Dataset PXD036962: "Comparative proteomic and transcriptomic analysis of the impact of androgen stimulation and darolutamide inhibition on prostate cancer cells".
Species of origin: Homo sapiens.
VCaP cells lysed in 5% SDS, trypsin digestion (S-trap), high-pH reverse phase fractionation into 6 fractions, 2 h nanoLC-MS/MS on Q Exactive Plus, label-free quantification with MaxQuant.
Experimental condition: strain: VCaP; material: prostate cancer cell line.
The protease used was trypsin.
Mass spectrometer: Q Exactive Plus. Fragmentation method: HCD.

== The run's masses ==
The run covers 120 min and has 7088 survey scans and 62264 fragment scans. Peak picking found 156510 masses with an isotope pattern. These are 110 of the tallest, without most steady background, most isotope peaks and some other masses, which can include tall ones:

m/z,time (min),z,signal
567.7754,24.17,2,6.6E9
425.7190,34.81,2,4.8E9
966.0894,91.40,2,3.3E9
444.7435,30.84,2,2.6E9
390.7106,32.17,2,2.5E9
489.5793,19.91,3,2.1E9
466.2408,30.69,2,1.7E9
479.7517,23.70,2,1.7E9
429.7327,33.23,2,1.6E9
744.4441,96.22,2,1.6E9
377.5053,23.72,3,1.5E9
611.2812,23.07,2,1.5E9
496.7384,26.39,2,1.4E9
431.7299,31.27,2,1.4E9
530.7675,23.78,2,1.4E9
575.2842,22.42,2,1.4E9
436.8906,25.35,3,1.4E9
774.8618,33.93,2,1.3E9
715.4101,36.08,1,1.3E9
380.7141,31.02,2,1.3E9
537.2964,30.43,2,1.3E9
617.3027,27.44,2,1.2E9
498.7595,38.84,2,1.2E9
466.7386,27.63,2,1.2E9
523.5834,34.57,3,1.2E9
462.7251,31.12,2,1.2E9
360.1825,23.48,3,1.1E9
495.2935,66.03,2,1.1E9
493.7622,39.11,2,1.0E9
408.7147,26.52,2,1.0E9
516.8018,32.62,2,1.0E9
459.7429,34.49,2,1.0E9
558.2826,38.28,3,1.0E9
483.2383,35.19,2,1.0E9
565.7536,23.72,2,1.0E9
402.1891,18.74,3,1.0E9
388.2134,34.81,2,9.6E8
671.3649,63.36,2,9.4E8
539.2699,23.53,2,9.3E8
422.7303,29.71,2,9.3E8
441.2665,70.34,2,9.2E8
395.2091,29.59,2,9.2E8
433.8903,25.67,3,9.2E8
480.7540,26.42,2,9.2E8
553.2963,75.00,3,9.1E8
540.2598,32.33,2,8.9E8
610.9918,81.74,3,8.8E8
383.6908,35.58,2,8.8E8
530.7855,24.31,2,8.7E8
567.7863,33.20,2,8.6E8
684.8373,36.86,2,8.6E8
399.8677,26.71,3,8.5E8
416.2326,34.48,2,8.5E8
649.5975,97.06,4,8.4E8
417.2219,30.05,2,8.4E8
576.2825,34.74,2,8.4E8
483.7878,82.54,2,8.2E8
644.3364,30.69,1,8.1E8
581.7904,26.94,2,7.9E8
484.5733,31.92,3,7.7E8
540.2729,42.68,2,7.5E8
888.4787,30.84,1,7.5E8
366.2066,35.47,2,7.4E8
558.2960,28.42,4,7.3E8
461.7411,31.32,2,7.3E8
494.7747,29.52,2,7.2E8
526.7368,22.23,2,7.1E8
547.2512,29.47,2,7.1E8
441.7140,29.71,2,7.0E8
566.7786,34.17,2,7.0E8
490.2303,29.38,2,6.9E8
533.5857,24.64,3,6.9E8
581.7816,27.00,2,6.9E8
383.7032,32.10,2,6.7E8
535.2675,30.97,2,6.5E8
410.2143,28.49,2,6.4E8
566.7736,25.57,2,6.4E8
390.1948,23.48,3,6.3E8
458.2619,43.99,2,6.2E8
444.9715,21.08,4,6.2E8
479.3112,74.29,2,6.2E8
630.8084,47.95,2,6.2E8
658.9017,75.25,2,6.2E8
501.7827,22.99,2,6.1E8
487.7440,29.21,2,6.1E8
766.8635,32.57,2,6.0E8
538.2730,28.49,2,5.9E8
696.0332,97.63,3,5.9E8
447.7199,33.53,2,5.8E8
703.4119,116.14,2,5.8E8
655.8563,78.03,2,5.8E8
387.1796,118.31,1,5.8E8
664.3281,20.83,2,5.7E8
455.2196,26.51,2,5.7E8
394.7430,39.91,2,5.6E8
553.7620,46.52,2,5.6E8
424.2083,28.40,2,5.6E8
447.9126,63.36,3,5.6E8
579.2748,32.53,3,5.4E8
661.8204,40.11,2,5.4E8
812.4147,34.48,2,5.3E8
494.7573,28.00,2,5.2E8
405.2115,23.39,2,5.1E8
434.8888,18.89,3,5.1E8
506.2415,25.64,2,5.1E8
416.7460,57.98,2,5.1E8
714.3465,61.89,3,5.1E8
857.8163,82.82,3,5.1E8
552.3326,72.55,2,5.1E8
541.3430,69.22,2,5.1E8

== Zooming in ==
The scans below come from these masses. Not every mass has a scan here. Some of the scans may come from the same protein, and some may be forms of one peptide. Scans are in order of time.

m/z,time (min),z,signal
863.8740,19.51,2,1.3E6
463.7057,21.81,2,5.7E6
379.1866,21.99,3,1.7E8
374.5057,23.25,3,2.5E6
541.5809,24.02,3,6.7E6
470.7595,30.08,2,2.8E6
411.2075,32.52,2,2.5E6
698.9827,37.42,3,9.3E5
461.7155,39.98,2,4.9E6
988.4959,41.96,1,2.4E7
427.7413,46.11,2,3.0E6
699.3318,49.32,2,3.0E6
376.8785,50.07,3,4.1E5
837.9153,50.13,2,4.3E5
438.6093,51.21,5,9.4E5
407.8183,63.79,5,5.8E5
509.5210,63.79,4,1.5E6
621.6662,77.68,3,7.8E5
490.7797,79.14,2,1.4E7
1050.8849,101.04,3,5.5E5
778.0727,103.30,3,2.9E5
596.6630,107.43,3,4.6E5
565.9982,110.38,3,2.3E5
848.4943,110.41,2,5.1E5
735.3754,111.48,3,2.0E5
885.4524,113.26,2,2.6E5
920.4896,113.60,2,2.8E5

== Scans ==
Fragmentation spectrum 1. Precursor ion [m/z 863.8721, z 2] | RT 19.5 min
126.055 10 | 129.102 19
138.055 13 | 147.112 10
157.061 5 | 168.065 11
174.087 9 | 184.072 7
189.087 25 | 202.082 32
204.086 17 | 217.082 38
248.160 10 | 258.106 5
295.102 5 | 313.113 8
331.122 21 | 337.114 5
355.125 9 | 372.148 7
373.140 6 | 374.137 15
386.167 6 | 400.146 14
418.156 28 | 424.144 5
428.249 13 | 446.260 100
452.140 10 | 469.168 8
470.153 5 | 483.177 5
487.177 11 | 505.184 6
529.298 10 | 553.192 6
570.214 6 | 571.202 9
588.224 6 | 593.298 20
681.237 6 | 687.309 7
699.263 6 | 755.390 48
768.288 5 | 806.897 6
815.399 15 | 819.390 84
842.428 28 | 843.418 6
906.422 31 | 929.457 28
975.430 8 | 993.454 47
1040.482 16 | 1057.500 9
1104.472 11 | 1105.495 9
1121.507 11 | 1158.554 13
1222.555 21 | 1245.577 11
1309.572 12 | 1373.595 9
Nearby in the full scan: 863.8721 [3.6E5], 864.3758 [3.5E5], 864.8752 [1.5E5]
Interpreted peaks: {"446.260": "y4+", "819.390": "y7+", "755.390": "y7-CH4SO+", "993.454": "y9+", "217.082": "b2+", "202.082": "int NS", "906.422": "y8+", "418.156": "b4+", "929.457": "y9-CH4SO+", "842.428": "y8-CH4SO+", "189.087": "a2+", "1222.555": "y11+", "331.122": "b3+", "593.298": "y5+", "129.102": "y1-H2O+", "374.137": "int PEM[Oxidation]", "400.146": "b4-H2O+", "428.249": "y4-H2O+", "1158.554": "y11-CH4SO+", "487.177": "b5-H2O+", "1121.507": "y10+", "248.160": "y2+", "147.112": "y1+", "529.298": "y5-CH4SO+", "174.087": "int NS-CO", "313.113": "b3-H2O+", "184.072": "int NS-H2O", "505.184": "b5+", "588.224": "b6-H2O+"}
ID: SENSSTQSSPEM[Oxidation]PTTK
P(correct): 99%
Protein: Rap1 GTPase-activating protein 1 (RAP1GAP, P47736)

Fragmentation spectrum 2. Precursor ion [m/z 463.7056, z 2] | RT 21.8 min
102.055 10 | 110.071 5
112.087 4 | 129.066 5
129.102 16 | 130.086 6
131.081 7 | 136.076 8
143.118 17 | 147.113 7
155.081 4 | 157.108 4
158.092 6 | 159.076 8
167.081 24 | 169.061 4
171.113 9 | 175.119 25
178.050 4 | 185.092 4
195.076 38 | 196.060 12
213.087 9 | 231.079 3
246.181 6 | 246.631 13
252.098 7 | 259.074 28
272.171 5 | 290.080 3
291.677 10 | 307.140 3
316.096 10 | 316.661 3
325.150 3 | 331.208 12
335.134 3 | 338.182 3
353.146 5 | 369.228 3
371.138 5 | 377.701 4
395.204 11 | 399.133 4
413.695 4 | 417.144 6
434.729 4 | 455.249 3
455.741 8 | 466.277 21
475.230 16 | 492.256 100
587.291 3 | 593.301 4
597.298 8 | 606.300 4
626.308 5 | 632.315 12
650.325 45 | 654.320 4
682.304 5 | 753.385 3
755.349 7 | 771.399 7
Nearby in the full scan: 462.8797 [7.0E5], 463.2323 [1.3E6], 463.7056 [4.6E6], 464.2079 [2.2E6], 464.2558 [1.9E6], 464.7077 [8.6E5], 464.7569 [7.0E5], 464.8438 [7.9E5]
Interpreted peaks: {"492.256": "y4+", "650.325": "y6+", "259.074": "b2-H2O+", "175.119": "y1+", "475.230": "y4-NH3+", "246.631": "y4++", "632.315": "y6-H2O+", "395.204": "y3+", "316.096": "b3-H2O+", "102.055": "a1+", "213.087": "b2-CH4SO+", "136.076": "Y immonium", "159.076": "int GT", "131.081": "int GT-CO", "158.092": "y1-NH3+", "417.144": "b4-H2O+", "112.087": "R-NH3 immonium", "157.108": "y1-H2O+", "155.081": "int PG", "593.301": "y5+", "338.182": "y2+", "316.661": "y6-H2O++"}
ID: EM[Oxidation]GTPGYR
P(correct): 99%
Protein: Ribosomal protein uL30-like (RPL7L1, Q6DKI1)

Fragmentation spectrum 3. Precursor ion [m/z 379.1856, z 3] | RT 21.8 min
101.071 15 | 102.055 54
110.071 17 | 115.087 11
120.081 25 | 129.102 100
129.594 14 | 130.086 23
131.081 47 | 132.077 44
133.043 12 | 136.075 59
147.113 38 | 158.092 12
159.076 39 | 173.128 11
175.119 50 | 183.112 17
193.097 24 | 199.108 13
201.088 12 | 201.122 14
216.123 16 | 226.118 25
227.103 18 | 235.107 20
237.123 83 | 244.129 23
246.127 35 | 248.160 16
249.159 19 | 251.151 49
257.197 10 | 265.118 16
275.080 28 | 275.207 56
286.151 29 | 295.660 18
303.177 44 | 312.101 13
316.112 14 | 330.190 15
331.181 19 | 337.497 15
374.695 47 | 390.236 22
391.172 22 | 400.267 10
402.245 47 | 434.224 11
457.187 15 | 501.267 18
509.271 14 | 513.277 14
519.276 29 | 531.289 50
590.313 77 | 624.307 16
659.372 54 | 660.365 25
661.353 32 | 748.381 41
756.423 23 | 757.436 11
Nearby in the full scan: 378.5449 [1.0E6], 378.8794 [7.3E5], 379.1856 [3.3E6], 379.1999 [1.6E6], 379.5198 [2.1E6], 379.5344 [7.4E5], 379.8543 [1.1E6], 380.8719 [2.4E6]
Interpreted peaks: {"129.102": "y1-H2O+", "590.313": "y5+", "275.207": "y2+", "102.055": "E immonium", "374.695": "y7++", "748.381": "y7+", "147.113": "y1+", "661.353": "y6+", "519.276": "y4+", "275.080": "b2+", "130.086": "y1-NH3+", "390.236": "y3+", "331.181": "y6++", "295.660": "y5++", "501.267": "y4-H2O+", "457.187": "b4-H2O+", "316.112": "int AED", "129.594": "y2-NH3++", "133.043": "C(cam) immonium", "257.197": "y2-H2O+"}
ID: NC[Carbamidomethyl]LSAAEDKK
P(correct): 99%
Protein: Core histone macro-H2A.2 (MACROH2A2, Q9P0M6)

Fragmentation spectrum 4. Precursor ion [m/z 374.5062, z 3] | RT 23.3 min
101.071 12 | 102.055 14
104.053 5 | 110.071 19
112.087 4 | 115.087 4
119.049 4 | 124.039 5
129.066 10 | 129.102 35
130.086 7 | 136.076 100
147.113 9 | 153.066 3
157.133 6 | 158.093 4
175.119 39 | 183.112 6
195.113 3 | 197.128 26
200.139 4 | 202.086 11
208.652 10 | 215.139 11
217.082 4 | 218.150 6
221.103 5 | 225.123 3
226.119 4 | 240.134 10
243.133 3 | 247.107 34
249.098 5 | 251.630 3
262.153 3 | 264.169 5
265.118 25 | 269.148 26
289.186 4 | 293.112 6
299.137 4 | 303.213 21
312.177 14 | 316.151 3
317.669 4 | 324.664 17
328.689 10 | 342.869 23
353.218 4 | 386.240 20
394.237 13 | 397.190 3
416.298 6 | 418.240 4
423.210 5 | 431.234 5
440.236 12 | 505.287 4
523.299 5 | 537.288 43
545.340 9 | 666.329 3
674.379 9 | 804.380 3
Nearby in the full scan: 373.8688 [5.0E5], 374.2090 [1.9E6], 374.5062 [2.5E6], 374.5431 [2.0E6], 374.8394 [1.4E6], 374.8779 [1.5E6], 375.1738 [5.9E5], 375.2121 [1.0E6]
Interpreted peaks: {"136.076": "Y immonium", "537.288": "y4+", "175.119": "y1+", "269.148": "y4++", "265.118": "a2+", "110.071": "H immonium", "324.664": "y5-H2O++", "312.177": "y2+", "102.055": "a1+", "440.236": "y3+", "101.071": "Q immonium", "293.112": "b2+", "423.210": "y3-NH3+", "112.087": "R-NH3 immonium", "226.119": "int PQ", "158.093": "y1-NH3+", "666.329": "y5+"}
ID: EYYEPQHR
P(correct): 99%
Protein: Tumor necrosis factor receptor superfamily member 3 (LTBR, P36941)

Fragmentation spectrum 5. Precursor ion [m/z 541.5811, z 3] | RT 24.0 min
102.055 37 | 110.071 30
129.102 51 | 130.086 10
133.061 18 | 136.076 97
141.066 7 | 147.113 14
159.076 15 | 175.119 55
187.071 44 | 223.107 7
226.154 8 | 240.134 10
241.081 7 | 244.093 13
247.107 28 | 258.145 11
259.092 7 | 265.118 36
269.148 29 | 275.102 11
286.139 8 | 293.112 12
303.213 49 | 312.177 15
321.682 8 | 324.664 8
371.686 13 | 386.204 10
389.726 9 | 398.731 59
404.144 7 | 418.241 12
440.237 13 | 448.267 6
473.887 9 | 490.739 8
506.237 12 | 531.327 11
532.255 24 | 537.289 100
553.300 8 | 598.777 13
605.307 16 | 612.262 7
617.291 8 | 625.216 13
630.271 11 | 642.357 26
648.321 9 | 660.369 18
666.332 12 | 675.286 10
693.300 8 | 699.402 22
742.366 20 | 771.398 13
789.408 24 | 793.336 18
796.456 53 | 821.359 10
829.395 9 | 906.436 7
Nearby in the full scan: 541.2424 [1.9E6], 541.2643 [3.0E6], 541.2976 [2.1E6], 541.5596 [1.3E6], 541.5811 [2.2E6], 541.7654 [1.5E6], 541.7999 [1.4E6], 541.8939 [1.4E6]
Interpreted peaks: {"537.289": "y4+", "136.076": "Y immonium", "175.119": "y1+", "102.055": "E immonium", "110.071": "H immonium", "269.148": "y4++", "793.336": "b6+", "312.177": "y2+", "244.093": "b2+", "440.237": "y3+", "666.332": "y5+", "630.271": "b5+", "386.204": "int QEK", "829.395": "y6+", "648.321": "y5-H2O+", "324.664": "y5-H2O++", "612.262": "b5-H2O+"}
ID: DQEKEYYEPQHR with an M+1 precursor
P(correct): 99%
Protein: Tumor necrosis factor receptor superfamily member 3 (LTBR, P36941)

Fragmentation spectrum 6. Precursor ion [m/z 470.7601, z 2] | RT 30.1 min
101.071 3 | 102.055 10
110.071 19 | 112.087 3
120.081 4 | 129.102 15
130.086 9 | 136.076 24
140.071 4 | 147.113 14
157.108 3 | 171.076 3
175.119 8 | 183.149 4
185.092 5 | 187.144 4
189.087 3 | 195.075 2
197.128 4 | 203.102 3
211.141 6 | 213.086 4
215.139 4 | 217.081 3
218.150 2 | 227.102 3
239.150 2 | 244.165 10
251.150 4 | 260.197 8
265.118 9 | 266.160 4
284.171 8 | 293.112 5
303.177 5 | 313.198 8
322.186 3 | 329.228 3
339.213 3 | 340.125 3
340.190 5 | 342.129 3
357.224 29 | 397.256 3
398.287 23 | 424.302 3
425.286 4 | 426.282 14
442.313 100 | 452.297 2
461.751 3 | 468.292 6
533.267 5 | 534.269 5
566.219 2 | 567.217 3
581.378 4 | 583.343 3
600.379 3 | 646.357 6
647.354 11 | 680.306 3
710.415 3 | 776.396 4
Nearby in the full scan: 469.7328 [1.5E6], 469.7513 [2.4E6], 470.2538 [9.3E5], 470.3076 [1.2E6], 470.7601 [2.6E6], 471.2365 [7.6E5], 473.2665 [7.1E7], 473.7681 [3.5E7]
Interpreted peaks: {"110.071": "H immonium", "129.102": "y1-H2O+", "147.113": "y1+", "102.055": "a1+", "130.086": "y1-NH3+", "284.171": "y2+", "468.292": "y4+", "266.160": "y2-H2O+", "776.396": "b7-H2O+", "581.378": "y5+", "213.086": "b2-H2O+", "342.129": "b3-H2O+", "203.102": "a2+", "397.256": "y3+", "461.751": "prec-H2O++", "710.415": "y6+"}
ID: ETELALHK
P(correct): 99%
Protein: Zinc finger protein 432 (ZNF432, O94892)

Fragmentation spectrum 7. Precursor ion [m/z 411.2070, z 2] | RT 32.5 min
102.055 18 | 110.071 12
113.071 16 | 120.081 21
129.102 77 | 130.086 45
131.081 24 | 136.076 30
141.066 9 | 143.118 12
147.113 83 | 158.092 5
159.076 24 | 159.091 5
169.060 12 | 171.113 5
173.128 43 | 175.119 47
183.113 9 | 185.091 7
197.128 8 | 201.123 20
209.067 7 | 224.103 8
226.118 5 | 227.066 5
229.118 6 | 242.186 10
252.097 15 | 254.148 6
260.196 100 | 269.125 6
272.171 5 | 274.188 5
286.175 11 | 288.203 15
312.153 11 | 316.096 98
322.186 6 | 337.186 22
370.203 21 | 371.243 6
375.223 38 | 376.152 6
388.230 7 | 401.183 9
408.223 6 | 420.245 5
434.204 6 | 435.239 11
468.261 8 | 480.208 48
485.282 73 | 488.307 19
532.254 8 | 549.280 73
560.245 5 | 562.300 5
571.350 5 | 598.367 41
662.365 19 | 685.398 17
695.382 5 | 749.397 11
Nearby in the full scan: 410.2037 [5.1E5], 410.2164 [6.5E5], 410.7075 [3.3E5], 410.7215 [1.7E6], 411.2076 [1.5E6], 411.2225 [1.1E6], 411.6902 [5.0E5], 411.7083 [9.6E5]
Interpreted peaks: {"260.196": "y2+", "316.096": "b3-H2O+", "147.113": "y1+", "129.102": "y1-H2O+", "130.086": "y1-NH3+", "375.223": "y3+", "159.076": "a2+", "488.307": "y4+", "102.055": "a1+", "169.060": "b2-H2O+", "242.186": "y2-H2O+", "376.152": "int M[Oxidation]ID"}
ID: EGM[Oxidation]IDIK
P(correct): 99%
Protein: Ras-related protein Rab-6B (RAB6B, Q9NRW1)

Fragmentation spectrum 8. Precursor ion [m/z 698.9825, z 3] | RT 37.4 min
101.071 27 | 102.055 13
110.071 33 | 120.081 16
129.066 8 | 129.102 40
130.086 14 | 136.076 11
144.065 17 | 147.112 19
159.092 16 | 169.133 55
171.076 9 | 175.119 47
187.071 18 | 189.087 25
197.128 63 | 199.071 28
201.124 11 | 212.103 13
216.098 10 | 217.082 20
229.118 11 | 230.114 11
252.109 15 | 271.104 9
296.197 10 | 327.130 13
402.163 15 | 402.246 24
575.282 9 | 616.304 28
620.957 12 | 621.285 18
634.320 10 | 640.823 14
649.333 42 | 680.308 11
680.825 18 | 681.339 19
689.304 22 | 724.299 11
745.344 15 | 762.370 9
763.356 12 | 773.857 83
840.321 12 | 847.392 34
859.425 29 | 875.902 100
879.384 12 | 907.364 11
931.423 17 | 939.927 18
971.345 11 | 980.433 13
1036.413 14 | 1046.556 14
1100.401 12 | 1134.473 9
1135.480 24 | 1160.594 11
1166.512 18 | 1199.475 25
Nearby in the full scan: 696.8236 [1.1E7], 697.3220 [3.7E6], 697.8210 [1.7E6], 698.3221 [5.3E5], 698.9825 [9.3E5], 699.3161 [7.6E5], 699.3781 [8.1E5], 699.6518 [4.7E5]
Interpreted peaks: {"875.902": "y16++", "773.857": "y14++", "175.119": "y1+", "847.392": "y15++", "859.425": "y8+", "199.071": "b2-H2O+", "616.304": "y11++", "101.071": "Q immonium", "189.087": "a2+", "402.246": "y3+", "217.082": "b2+", "939.927": "y17++", "680.825": "y12++", "187.071": "int GE", "931.423": "y17-NH3++", "120.081": "F immonium", "402.163": "b4+", "745.344": "y13++", "212.103": "int TQ-H2O", "102.055": "E immonium", "327.130": "b3-H2O+", "230.114": "int TQ", "762.370": "y7+"}
ID: DTQGFGEESREPSTGDNIR
P(correct): 99%
Protein: Small integral membrane protein 7 (SMIM7, Q9BQ49)

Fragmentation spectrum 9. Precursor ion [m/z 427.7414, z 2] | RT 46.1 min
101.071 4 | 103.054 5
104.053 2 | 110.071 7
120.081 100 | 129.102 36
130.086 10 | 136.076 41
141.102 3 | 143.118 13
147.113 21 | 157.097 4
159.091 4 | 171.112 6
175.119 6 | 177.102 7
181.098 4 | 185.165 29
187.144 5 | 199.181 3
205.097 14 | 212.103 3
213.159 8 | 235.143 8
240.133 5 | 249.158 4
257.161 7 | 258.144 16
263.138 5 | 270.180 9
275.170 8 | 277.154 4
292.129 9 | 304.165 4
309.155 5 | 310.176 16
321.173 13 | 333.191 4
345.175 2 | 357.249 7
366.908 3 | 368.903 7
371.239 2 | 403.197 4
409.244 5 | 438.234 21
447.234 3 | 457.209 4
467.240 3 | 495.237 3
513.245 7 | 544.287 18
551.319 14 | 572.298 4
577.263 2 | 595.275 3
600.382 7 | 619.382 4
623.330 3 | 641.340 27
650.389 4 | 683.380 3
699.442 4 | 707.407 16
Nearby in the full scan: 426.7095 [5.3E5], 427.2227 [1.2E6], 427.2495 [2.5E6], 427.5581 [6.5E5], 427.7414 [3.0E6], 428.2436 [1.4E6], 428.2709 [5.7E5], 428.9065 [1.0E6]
Interpreted peaks: {"120.081": "F immonium", "136.076": "Y immonium", "129.102": "y1-H2O+", "185.165": "int VI-CO", "438.234": "y3+", "147.113": "y1+", "707.407": "y6+", "258.144": "y2-NH3+", "205.097": "b2+", "551.319": "y4+", "130.086": "y1-NH3+", "270.180": "int GVI", "292.129": "int YQ", "213.159": "int VI", "275.170": "y2+", "177.102": "a2+", "257.161": "y2-H2O+", "101.071": "Q immonium", "157.097": "int GV", "277.154": "int IY", "304.165": "b3+", "249.158": "int IY-CO", "650.389": "y5+"}
ID: FGVIYQK
P(correct): 99%
Protein: Rap1 GTPase-activating protein 1 (RAP1GAP, P47736) (or a close relative)

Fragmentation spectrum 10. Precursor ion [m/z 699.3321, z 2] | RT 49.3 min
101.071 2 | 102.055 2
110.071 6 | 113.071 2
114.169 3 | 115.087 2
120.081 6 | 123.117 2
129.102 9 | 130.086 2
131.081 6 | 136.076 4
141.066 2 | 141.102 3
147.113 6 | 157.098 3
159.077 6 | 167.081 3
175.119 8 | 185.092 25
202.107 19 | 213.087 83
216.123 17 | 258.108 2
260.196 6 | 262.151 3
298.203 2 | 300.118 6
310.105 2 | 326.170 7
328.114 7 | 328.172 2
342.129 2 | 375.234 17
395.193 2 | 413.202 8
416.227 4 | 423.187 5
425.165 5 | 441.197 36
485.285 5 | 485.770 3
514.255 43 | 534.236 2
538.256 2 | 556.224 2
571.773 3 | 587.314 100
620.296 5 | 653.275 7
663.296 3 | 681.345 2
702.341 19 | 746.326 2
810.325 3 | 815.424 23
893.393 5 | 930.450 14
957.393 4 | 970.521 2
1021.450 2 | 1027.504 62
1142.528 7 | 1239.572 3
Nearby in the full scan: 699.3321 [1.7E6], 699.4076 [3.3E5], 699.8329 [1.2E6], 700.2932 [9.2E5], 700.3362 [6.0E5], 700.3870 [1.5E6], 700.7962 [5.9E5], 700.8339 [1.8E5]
Interpreted peaks: {"587.314": "y5+", "213.087": "int PD", "1027.504": "y9+", "514.255": "y9++", "441.197": "int DPDL", "185.092": "int SP", "815.424": "y7+", "702.341": "y6+", "375.234": "y3+", "930.450": "y8+", "175.119": "y1+", "413.202": "int PDLS", "1142.528": "y10+", "326.170": "int PDL", "328.114": "int DPD", "653.275": "int PDPDLD", "159.077": "b2+", "131.081": "a2+", "300.118": "int SPD", "620.296": "y11++", "425.165": "int PDPD", "167.081": "int SP-H2O", "1239.572": "y11+", "571.773": "y10++", "157.098": "int SP-CO", "262.151": "y2+", "141.066": "b2-H2O+"}
ID: ASPDPDLDPDLSR
P(correct): 99%
Protein: 2-(3-amino-3-carboxypropyl)histidine synthase subunit 2 (DPH2, Q9BQC3)

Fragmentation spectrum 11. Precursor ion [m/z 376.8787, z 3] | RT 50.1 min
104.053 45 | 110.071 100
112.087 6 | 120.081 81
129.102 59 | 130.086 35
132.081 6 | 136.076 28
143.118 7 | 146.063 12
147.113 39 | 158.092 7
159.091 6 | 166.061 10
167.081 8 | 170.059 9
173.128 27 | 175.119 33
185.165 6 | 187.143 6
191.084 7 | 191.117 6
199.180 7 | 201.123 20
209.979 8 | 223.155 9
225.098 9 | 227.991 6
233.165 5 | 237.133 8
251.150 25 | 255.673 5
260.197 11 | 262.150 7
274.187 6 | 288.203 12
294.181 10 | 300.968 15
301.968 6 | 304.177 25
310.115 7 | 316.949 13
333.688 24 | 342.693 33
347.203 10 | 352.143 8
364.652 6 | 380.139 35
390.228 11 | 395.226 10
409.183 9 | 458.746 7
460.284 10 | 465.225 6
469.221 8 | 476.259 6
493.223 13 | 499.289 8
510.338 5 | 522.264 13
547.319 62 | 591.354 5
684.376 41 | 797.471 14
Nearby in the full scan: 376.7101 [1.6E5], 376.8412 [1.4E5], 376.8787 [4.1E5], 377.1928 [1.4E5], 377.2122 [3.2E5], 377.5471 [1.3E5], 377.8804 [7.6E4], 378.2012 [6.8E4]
Interpreted peaks: {"110.071": "H immonium", "547.319": "y5+", "104.053": "M immonium", "684.376": "y6+", "342.693": "y6++", "175.119": "y1+", "333.688": "y6-H2O++", "797.471": "y7+", "390.228": "y7-H2O++", "460.284": "y4+", "347.203": "y3+", "499.289": "y9++", "158.092": "y1-NH3+", "191.084": "a2+", "112.087": "R-NH3 immonium"}
ID: MSLIHSIATR
P(correct): 99%
Protein: Mediator of RNA polymerase II transcription subunit 23 (MED23, Q9ULK4)

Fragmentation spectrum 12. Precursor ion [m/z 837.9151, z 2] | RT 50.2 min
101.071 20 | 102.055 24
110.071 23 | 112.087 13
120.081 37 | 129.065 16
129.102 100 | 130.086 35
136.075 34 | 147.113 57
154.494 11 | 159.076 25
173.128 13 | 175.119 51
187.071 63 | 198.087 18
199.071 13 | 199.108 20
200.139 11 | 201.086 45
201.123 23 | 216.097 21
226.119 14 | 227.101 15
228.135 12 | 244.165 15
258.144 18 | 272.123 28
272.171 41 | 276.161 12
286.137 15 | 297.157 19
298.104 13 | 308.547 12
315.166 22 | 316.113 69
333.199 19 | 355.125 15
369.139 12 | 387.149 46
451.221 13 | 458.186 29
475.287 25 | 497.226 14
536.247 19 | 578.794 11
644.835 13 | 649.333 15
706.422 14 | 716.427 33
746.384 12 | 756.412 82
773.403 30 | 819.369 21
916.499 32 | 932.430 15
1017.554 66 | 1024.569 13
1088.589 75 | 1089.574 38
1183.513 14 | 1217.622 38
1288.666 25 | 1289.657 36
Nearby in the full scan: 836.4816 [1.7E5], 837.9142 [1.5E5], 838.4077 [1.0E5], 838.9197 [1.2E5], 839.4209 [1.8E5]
Interpreted peaks: {"129.102": "y1-H2O+", "1088.589": "y11+", "316.113": "b3+", "1017.554": "y10+", "187.071": "b2+", "147.113": "y1+", "387.149": "b4+", "1217.622": "y12+", "130.086": "y1-NH3+", "716.427": "y7+", "916.499": "y9+", "458.186": "b5+", "272.123": "int AEA", "159.076": "a2+", "475.287": "y4+", "1288.666": "y13+", "102.055": "E immonium", "258.144": "y2-H2O+", "644.835": "y13++", "298.104": "b3-H2O+", "369.139": "b4-H2O+"}
ID: DAEAAEATAEGALKAEK
P(correct): 99%
Protein: Nuclear receptor corepressor 2 (NCOR2, Q9Y618)

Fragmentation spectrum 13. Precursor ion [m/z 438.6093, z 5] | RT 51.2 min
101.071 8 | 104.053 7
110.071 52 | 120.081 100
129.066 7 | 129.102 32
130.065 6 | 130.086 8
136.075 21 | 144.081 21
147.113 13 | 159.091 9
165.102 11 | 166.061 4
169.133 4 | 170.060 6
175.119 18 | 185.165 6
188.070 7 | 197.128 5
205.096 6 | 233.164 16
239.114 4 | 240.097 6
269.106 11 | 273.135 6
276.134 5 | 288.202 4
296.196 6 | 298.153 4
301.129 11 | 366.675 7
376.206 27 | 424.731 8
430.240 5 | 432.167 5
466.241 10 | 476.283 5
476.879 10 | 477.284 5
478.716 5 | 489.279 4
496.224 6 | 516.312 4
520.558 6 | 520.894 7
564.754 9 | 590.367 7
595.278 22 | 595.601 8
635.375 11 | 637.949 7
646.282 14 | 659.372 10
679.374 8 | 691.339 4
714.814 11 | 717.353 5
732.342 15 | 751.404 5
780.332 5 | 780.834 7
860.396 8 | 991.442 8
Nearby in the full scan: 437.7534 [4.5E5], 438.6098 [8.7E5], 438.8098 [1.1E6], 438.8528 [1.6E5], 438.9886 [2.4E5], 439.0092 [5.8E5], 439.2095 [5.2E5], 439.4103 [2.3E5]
Interpreted peaks: {"120.081": "F immonium", "110.071": "H immonium", "595.278": "y4+", "136.075": "Y immonium", "175.119": "y1+", "233.164": "a2+", "732.342": "y5+", "646.282": "y9++", "714.814": "y10++", "269.106": "int MH", "301.129": "int HY", "476.879": "y10+++", "466.241": "y3+", "564.754": "y8++", "101.071": "Q immonium", "991.442": "y7+", "860.396": "y6+", "104.053": "M immonium", "366.675": "y5++", "520.894": "y11+++ isotope", "780.834": "y11++ isotope", "520.558": "y11+++", "496.224": "y7++", "273.135": "int HY-CO", "780.332": "y11++", "276.134": "int FQ", "432.167": "int MHY"}
ID: LFQQIMHYHMQHEQYR
P(correct): 99%
Protein: Vacuolar protein sorting-associated protein 11 homolog (VPS11, Q9H270)

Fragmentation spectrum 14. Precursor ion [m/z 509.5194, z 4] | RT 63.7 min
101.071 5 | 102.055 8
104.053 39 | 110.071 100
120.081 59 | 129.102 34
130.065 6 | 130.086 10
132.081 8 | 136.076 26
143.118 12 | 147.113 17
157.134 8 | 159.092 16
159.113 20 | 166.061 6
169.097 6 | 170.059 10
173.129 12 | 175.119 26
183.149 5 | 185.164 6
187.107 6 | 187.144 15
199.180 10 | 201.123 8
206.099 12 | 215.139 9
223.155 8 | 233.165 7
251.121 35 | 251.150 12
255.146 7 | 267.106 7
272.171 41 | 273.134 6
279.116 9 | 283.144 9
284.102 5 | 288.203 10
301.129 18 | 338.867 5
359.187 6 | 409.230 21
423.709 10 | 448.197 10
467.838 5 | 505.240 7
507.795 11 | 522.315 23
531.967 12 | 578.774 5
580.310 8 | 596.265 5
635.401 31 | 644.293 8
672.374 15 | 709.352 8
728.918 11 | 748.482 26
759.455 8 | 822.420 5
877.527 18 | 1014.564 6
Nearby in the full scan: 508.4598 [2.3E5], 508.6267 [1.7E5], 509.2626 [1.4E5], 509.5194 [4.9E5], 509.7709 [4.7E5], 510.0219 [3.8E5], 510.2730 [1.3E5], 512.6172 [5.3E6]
Interpreted peaks: {"110.071": "H immonium", "120.081": "F immonium", "272.171": "y2+", "104.053": "M immonium", "251.121": "a2+", "635.401": "y5+", "136.076": "Y immonium", "748.482": "y6+", "175.119": "y1+", "522.315": "y4+", "409.230": "y3+", "301.129": "int YH", "877.527": "y7+", "672.374": "y11++", "531.967": "y13+++", "173.129": "int IS-CO", "251.150": "int HI", "728.918": "y12++", "507.795": "y8++", "448.197": "int FYH", "279.116": "b2+", "644.293": "b10++", "223.155": "int HI-CO", "201.123": "int IS", "102.055": "E immonium", "267.106": "int EH", "255.146": "y2-NH3+", "273.134": "int YH-CO", "338.867": "y8+++"}
ID: MFYHISLEHEILLHPR
P(correct): 99%
Protein: DNA-directed RNA polymerase II subunit RPB7 (POLR2G, P62487)

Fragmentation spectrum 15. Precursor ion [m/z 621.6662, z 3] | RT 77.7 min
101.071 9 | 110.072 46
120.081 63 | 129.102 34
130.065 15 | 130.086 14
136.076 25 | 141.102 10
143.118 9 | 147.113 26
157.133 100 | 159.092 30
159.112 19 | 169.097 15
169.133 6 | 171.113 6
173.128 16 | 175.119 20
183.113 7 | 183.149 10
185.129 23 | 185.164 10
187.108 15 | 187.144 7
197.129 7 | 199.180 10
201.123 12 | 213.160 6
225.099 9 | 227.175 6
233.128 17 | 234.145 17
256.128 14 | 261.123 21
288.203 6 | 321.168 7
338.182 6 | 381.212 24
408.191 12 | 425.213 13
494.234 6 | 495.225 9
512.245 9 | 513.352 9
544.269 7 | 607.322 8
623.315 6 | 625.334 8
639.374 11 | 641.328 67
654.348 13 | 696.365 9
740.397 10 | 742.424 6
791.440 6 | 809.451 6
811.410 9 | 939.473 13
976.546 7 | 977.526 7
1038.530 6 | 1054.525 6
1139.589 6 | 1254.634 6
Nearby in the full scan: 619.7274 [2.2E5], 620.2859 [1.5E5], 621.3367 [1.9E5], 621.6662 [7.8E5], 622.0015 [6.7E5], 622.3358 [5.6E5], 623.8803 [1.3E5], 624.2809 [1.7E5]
Interpreted peaks: {"157.133": "a2+", "641.328": "y5+", "120.081": "F immonium", "110.072": "H immonium", "129.102": "y1-H2O+", "159.092": "W immonium", "147.113": "y1+", "136.076": "Y immonium", "381.212": "y3+", "185.129": "b2+", "261.123": "int PY", "233.128": "int PY-CO", "234.145": "y2+", "173.128": "int IS-CO", "130.086": "y1-NH3+", "425.213": "int SSIH", "201.123": "int IS", "408.191": "int PYF", "740.397": "y6+", "101.071": "Q immonium", "495.225": "int PYFS", "225.099": "int HS", "696.365": "b7+", "321.168": "y5++", "977.526": "b9-H2O+", "544.269": "y4+", "197.129": "int VP", "183.113": "int IS-H2O", "338.182": "int SIH", "623.315": "y5-H2O+", "809.451": "b8+", "169.133": "int VP-CO", "1054.525": "y8+", "791.440": "b8-H2O+", "1254.634": "y10+"}
ID: AISSIHSLWQVPYFSK
P(correct): 99%
Protein: Kinetochore-associated protein 1 (KNTC1, P50748)

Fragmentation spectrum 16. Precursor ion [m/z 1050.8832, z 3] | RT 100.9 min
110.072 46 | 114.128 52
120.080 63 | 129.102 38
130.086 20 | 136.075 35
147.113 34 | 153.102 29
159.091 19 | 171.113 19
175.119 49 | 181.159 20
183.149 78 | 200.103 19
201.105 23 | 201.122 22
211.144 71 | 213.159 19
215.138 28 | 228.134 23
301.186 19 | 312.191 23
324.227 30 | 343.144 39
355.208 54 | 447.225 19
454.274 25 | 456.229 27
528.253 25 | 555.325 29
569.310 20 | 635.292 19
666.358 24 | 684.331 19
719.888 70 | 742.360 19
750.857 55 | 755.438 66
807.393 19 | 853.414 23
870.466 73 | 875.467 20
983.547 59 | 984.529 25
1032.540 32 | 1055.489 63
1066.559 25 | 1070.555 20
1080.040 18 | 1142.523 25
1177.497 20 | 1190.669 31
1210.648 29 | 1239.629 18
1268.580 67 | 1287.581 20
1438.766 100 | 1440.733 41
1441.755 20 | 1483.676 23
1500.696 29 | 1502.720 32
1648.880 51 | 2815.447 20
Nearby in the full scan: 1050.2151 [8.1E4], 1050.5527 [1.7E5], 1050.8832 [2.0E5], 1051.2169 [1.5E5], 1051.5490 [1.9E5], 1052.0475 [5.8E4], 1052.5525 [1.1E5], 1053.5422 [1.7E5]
Interpreted peaks: {"1438.766": "y13+", "183.149": "a2+", "870.466": "y8+", "211.144": "b2+", "719.888": "y13++", "1268.580": "b13-H2O+", "755.438": "y7+", "1055.489": "b10+", "983.547": "y9+", "355.208": "y3+", "1648.880": "y15+", "110.072": "H immonium", "343.144": "int PMN", "129.102": "y1-H2O+", "147.113": "y1+", "324.227": "b3+", "555.325": "y5+", "1500.696": "b15+", "215.138": "int IT", "456.229": "int LPMN", "1142.523": "b11+", "454.274": "y4+", "666.358": "int PLPMNL", "228.134": "int NL", "853.414": "b8+", "1483.676": "b15-NH3+", "312.191": "int ITP", "201.122": "y2-NH3+", "130.086": "y1-NH3+", "875.467": "y16++", "569.310": "int PMNLL", "684.331": "int PMNLLD"}
ID: IPLPGTNC[Carbamidomethyl]MASGSITPLPMNLLDSLTVHAK with an M+2 precursor
P(correct): 95%
Protein: Mediator of RNA polymerase II transcription subunit 23 (MED23, Q9ULK4)

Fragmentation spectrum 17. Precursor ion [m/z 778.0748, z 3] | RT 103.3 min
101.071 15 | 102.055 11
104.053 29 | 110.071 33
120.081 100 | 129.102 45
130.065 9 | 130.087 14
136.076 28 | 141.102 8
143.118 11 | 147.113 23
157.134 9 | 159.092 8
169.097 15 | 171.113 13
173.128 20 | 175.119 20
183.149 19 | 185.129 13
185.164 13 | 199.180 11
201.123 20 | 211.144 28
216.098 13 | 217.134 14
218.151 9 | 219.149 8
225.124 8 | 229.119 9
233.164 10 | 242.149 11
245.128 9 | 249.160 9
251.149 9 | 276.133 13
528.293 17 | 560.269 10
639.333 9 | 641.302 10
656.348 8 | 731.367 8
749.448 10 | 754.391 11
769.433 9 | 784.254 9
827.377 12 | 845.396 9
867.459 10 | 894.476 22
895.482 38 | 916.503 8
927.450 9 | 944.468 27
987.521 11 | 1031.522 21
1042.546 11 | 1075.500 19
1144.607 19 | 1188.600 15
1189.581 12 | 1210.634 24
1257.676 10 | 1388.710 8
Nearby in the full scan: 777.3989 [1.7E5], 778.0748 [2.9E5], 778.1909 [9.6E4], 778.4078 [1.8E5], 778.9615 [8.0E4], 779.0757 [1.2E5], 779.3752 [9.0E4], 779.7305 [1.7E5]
Interpreted peaks: {"120.081": "F immonium", "129.102": "y1-H2O+", "110.071": "H immonium", "104.053": "M immonium", "944.468": "b9+", "147.113": "y1+", "1031.522": "y8+", "1144.607": "y9+", "1075.500": "b10+", "528.293": "y4+", "1188.600": "b11+", "101.071": "Q immonium", "130.087": "y1-NH3+", "827.377": "b8-H2O+", "1257.676": "y10+", "560.269": "b5+", "845.396": "b8+", "639.333": "y5-NH3+", "927.450": "b9-NH3+", "769.433": "y6+", "656.348": "y5+", "1388.710": "y11+", "916.503": "y7+"}
ID: KTDSQPTSVMLLDFIQHIMK
P(correct): 99%
Protein: Serine/threonine-protein kinase ATR (ATR, Q13535)

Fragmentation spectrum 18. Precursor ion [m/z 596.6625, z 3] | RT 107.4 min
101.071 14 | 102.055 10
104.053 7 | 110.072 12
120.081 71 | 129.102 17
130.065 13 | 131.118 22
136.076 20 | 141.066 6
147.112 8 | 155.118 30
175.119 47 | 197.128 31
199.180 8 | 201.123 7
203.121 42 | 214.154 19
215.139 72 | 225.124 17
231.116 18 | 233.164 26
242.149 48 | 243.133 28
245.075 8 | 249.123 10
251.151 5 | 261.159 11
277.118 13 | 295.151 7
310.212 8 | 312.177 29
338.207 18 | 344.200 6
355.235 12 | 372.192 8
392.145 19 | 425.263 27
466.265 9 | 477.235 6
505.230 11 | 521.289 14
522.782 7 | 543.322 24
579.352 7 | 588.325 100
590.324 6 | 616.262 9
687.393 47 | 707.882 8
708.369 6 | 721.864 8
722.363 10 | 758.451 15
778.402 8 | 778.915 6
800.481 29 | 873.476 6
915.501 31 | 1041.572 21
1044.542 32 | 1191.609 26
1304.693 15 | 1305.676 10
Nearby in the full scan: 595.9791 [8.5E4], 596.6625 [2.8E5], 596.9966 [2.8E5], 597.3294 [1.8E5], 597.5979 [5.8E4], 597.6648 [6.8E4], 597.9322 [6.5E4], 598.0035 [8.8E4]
Interpreted peaks: {"588.325": "y4+", "215.139": "a2+", "120.081": "F immonium", "242.149": "int LQ", "687.393": "y5+", "175.119": "y1+", "1044.542": "y8+", "915.501": "y7+", "800.481": "y6+", "312.177": "y2+", "243.133": "b2+", "425.263": "y3+", "233.164": "int LF-CO", "1191.609": "y9+", "136.076": "Y immonium", "214.154": "int LQ-CO", "392.145": "int FED", "338.207": "b3-H2O+", "225.124": "b2-H2O+", "1304.693": "y10+", "101.071": "Q immonium", "277.118": "int FE", "355.235": "int LLQ", "110.072": "H immonium", "261.159": "int LF", "505.230": "int LFED", "249.123": "int FE-CO", "102.055": "a1+", "466.265": "b4-H2O+", "707.882": "y11-H2O++", "245.075": "int ED", "579.352": "b5-H2O+", "295.151": "y2-NH3+", "522.782": "y8++", "873.476": "b7+", "344.200": "y5++", "708.369": "y11-NH3++", "251.151": "int LH"}
ID: ELLQLFEDLVYLHR
P(correct): 99%
Protein: Serine/threonine-protein kinase ATR (ATR, Q13535)

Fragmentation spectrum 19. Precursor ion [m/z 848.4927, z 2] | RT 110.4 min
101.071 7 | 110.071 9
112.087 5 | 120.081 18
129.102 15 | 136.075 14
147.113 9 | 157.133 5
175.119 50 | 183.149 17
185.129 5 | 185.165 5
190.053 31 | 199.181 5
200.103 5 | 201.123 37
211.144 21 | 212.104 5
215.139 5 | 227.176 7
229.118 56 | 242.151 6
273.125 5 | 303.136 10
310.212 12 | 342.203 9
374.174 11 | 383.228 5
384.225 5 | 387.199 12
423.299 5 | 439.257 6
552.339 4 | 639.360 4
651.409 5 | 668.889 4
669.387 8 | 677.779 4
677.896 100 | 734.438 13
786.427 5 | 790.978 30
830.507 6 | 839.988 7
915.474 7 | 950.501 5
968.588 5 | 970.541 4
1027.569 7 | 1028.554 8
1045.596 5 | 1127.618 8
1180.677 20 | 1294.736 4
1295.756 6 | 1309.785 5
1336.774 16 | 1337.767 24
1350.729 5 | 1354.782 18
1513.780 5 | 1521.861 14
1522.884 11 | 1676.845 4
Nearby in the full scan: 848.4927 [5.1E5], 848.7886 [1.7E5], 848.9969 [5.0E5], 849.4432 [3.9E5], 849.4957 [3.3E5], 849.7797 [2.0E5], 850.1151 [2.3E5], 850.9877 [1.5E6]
Interpreted peaks: {"677.896": "y11++", "229.118": "b2+", "175.119": "y1+", "201.123": "a2+", "790.978": "y13++", "1337.767": "y11-NH3+", "211.144": "int IP", "120.081": "F immonium", "1354.782": "y11+", "183.149": "int IP-CO", "1336.774": "y11-H2O+", "1521.861": "b13+", "734.438": "y12++", "310.212": "int PLV", "387.199": "y3+", "342.203": "b3+", "669.387": "y11-NH3++", "1028.554": "y8-NH3+", "1127.618": "y9-NH3+", "839.988": "prec-NH3++", "1027.569": "y8-H2O+", "915.474": "y7-NH3+", "227.176": "int II", "439.257": "b4+", "651.409": "b6+", "786.427": "y6-NH3+", "1309.785": "b11+", "199.181": "int II-CO", "112.087": "R-NH3 immonium", "423.299": "int IPLV", "639.360": "y5-NH3+", "668.889": "y11-H2O++", "552.339": "b5+"}
ID: DIIPLVLEFLRPDR
P(correct): 99%
Protein: Proteasome activator complex subunit 4 (PSME4, Q14997)

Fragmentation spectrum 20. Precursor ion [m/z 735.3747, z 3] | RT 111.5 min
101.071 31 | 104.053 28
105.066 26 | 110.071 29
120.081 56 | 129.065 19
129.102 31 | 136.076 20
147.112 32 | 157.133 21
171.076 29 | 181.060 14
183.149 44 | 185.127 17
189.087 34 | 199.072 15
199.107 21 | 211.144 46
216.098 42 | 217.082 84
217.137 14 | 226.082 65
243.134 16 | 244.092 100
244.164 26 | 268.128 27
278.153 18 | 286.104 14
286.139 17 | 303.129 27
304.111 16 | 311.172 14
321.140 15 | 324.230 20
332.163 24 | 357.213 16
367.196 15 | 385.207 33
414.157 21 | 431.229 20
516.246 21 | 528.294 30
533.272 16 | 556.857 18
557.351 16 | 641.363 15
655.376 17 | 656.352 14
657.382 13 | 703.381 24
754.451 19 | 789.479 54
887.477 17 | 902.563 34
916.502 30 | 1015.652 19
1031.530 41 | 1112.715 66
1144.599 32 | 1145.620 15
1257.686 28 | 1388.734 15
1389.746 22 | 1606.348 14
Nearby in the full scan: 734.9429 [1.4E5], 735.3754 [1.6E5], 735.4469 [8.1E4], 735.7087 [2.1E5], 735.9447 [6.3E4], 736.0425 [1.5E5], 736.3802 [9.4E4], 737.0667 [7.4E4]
Compared with scan 17, the neutral mass is about 128.10 Da lighter. Shared peaks include that scan's y1+, y4+, y5+, y7+, y8+, y9+, y10+ and y11+.
Interpreted peaks: {"217.082": "b2+", "120.081": "F immonium", "1031.530": "y8+", "189.087": "a2+", "385.207": "int PTSV", "147.112": "y1+", "1144.599": "y9+", "129.102": "y1-H2O+", "101.071": "Q immonium", "916.502": "y7+", "528.294": "y4+", "110.071": "H immonium", "104.053": "M immonium", "1257.686": "y10+", "268.128": "int PTS-H2O", "1389.746": "y11+ isotope", "516.246": "int PTSVM", "414.157": "b4-H2O+", "431.229": "int SVML", "278.153": "y2+", "286.139": "int PTS", "304.111": "b3+", "1388.734": "y11+", "199.072": "b2-H2O+", "286.104": "b3-H2O+", "656.352": "y5+"}
ID: TDSQPTSVMLLDFIQHIMK
P(correct): 99%
Protein: Serine/threonine-protein kinase ATR (ATR, Q13535)

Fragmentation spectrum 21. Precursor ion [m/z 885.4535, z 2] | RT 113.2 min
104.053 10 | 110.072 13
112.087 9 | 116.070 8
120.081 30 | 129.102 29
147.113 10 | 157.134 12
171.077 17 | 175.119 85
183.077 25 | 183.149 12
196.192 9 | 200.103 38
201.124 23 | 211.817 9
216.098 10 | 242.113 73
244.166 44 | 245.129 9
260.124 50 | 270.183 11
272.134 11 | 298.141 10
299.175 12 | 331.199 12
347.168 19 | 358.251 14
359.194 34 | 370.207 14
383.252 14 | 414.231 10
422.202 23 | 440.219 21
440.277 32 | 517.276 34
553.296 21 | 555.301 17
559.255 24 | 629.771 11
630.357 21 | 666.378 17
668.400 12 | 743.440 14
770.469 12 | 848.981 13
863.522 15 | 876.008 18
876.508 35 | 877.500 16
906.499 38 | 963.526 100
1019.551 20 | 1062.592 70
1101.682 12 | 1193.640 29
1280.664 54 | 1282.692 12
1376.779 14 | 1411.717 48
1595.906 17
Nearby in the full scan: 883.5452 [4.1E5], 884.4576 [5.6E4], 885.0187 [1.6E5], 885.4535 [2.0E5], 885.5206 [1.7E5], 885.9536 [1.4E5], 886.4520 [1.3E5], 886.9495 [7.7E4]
Interpreted peaks: {"963.526": "y9+", "175.119": "y1+", "242.113": "b3-H2O+", "1062.592": "y10+", "1280.664": "y12+", "260.124": "b3+", "1411.717": "y13+", "906.499": "y8+", "517.276": "y5+", "359.194": "b4+", "1193.640": "y11+", "559.255": "b6-H2O+", "630.357": "y6+", "347.168": "y3+", "171.077": "b2-H2O+", "743.440": "y7+", "331.199": "a4+", "272.134": "y2-H2O+", "104.053": "M immonium", "112.087": "R-NH3 immonium"}
ID: STAVMSMVGYILGLGDR
P(correct): 50%
Other possibilities: STAVMSMVGYIIGLGDR 50%
The sequence fits with Ile and with Leu.
Protein: Serine/threonine-protein kinase ATR (ATR, Q13535) (or a close relative)

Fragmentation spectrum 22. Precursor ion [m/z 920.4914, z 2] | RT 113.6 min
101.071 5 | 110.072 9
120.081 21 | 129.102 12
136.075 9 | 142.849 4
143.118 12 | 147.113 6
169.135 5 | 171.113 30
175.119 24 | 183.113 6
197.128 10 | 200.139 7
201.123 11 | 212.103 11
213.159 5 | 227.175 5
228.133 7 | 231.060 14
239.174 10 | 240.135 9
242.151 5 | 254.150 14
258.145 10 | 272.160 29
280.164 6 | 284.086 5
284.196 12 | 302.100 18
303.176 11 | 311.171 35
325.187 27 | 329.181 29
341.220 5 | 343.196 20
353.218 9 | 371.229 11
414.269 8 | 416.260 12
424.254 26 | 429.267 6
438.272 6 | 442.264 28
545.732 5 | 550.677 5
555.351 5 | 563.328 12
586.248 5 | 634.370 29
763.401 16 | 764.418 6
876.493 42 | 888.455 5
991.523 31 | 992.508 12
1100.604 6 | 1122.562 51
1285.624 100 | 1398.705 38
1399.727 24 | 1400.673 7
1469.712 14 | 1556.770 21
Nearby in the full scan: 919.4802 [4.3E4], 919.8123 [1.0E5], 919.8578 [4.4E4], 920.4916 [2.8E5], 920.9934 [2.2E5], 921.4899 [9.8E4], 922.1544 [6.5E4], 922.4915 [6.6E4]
Interpreted peaks: {"1285.624": "y10+", "1122.562": "y9+", "876.493": "y7+", "1398.705": "y11+", "991.523": "y8+", "171.113": "b2+", "272.160": "int AIS", "634.370": "y5+", "442.264": "b5+", "424.254": "b5-H2O+", "175.119": "y1+", "120.081": "F immonium", "1556.770": "y13+", "343.196": "int AISA", "763.401": "y6+", "254.150": "int AIS-H2O", "416.260": "y3+", "143.118": "a2+", "284.196": "b3+", "563.328": "y4+", "371.229": "b4+", "303.176": "y2+", "201.123": "int IS", "136.075": "Y immonium", "353.218": "b4-H2O+", "414.269": "a5+", "183.113": "int IS-H2O", "242.151": "int LQ", "101.071": "Q immonium", "555.351": "b6+"}
ID: VAISAIYMDLEAFLQR
P(correct): 99%
Protein: Exopolyphosphatase PRUNE1 (PRUNE1, Q86TP1)

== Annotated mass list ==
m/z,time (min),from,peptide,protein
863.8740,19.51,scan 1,SENSSTQSSPEM[Oxidation]PTTK,RAP1GAP
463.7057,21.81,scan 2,EM[Oxidation]GTPGYR,RPL7L1
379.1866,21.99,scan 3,NC[Carbamidomethyl]LSAAEDKK,MACROH2A2
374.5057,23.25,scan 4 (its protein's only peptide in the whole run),EYYEPQHR,LTBR (rests on one peptide)
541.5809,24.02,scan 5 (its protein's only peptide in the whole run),DQEKEYYEPQHR with an M+1 precursor,LTBR (rests on one peptide)
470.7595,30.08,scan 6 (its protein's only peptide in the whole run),ETELALHK,ZNF432 (rests on one peptide)
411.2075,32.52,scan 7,EGM[Oxidation]IDIK,RAB6B
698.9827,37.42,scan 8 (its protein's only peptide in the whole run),DTQGFGEESREPSTGDNIR,SMIM7 (rests on one peptide)
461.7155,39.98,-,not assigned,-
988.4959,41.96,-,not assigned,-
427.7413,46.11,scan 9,FGVIYQK,RAP1GAP (or a close relative)
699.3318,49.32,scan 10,ASPDPDLDPDLSR,DPH2
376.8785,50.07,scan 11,MSLIHSIATR,MED23
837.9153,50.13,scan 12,DAEAAEATAEGALKAEK,NCOR2
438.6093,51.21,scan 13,LFQQIMHYHMQHEQYR,VPS11
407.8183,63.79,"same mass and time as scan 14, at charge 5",MFYHISLEHEILLHPR,POLR2G
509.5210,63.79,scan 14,MFYHISLEHEILLHPR,POLR2G
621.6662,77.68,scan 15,AISSIHSLWQVPYFSK,KNTC1
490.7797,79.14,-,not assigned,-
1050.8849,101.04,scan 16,IPLPGTNC[Carbamidomethyl]MASGSITPLPMNLLDSLTVHAK with an M+2 precursor,MED23
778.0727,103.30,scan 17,KTDSQPTSVMLLDFIQHIMK,ATR
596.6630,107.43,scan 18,ELLQLFEDLVYLHR,ATR
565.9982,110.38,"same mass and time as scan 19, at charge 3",DIIPLVLEFLRPDR,PSME4
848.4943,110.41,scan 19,DIIPLVLEFLRPDR,PSME4
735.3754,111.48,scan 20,TDSQPTSVMLLDFIQHIMK,ATR
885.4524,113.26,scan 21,STAVMSMVGYILGLGDR (I or L uncertain),ATR (or a close relative)
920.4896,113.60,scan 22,VAISAIYMDLEAFLQR,PRUNE1

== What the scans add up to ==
- Scans 1 and 9: 2 peptides of Rap1 GTPase-activating protein 1 (RAP1GAP, P47736). These scans cover residues 195-201 and 534-549 of its 663 residues. 1 of the peptides could also come from a close relative.
- Scans 4 and 5: 2 peptides of Tumor necrosis factor receptor superfamily member 3 (LTBR, P36941). These scans cover residues 45-56 of its 435 residues.
- Scans 11 and 16: 2 peptides of Mediator of RNA polymerase II transcription subunit 23 (MED23, Q9ULK4). These scans cover residues 507-546 of its 1368 residues.
- Scans 17, 18, 20 and 21: 4 peptides of Serine/threonine-protein kinase ATR (ATR, Q13535). These scans cover residues 58-77, 148-161 and 2460-2476 of its 2644 residues. 1 of the peptides could also come from a close relative.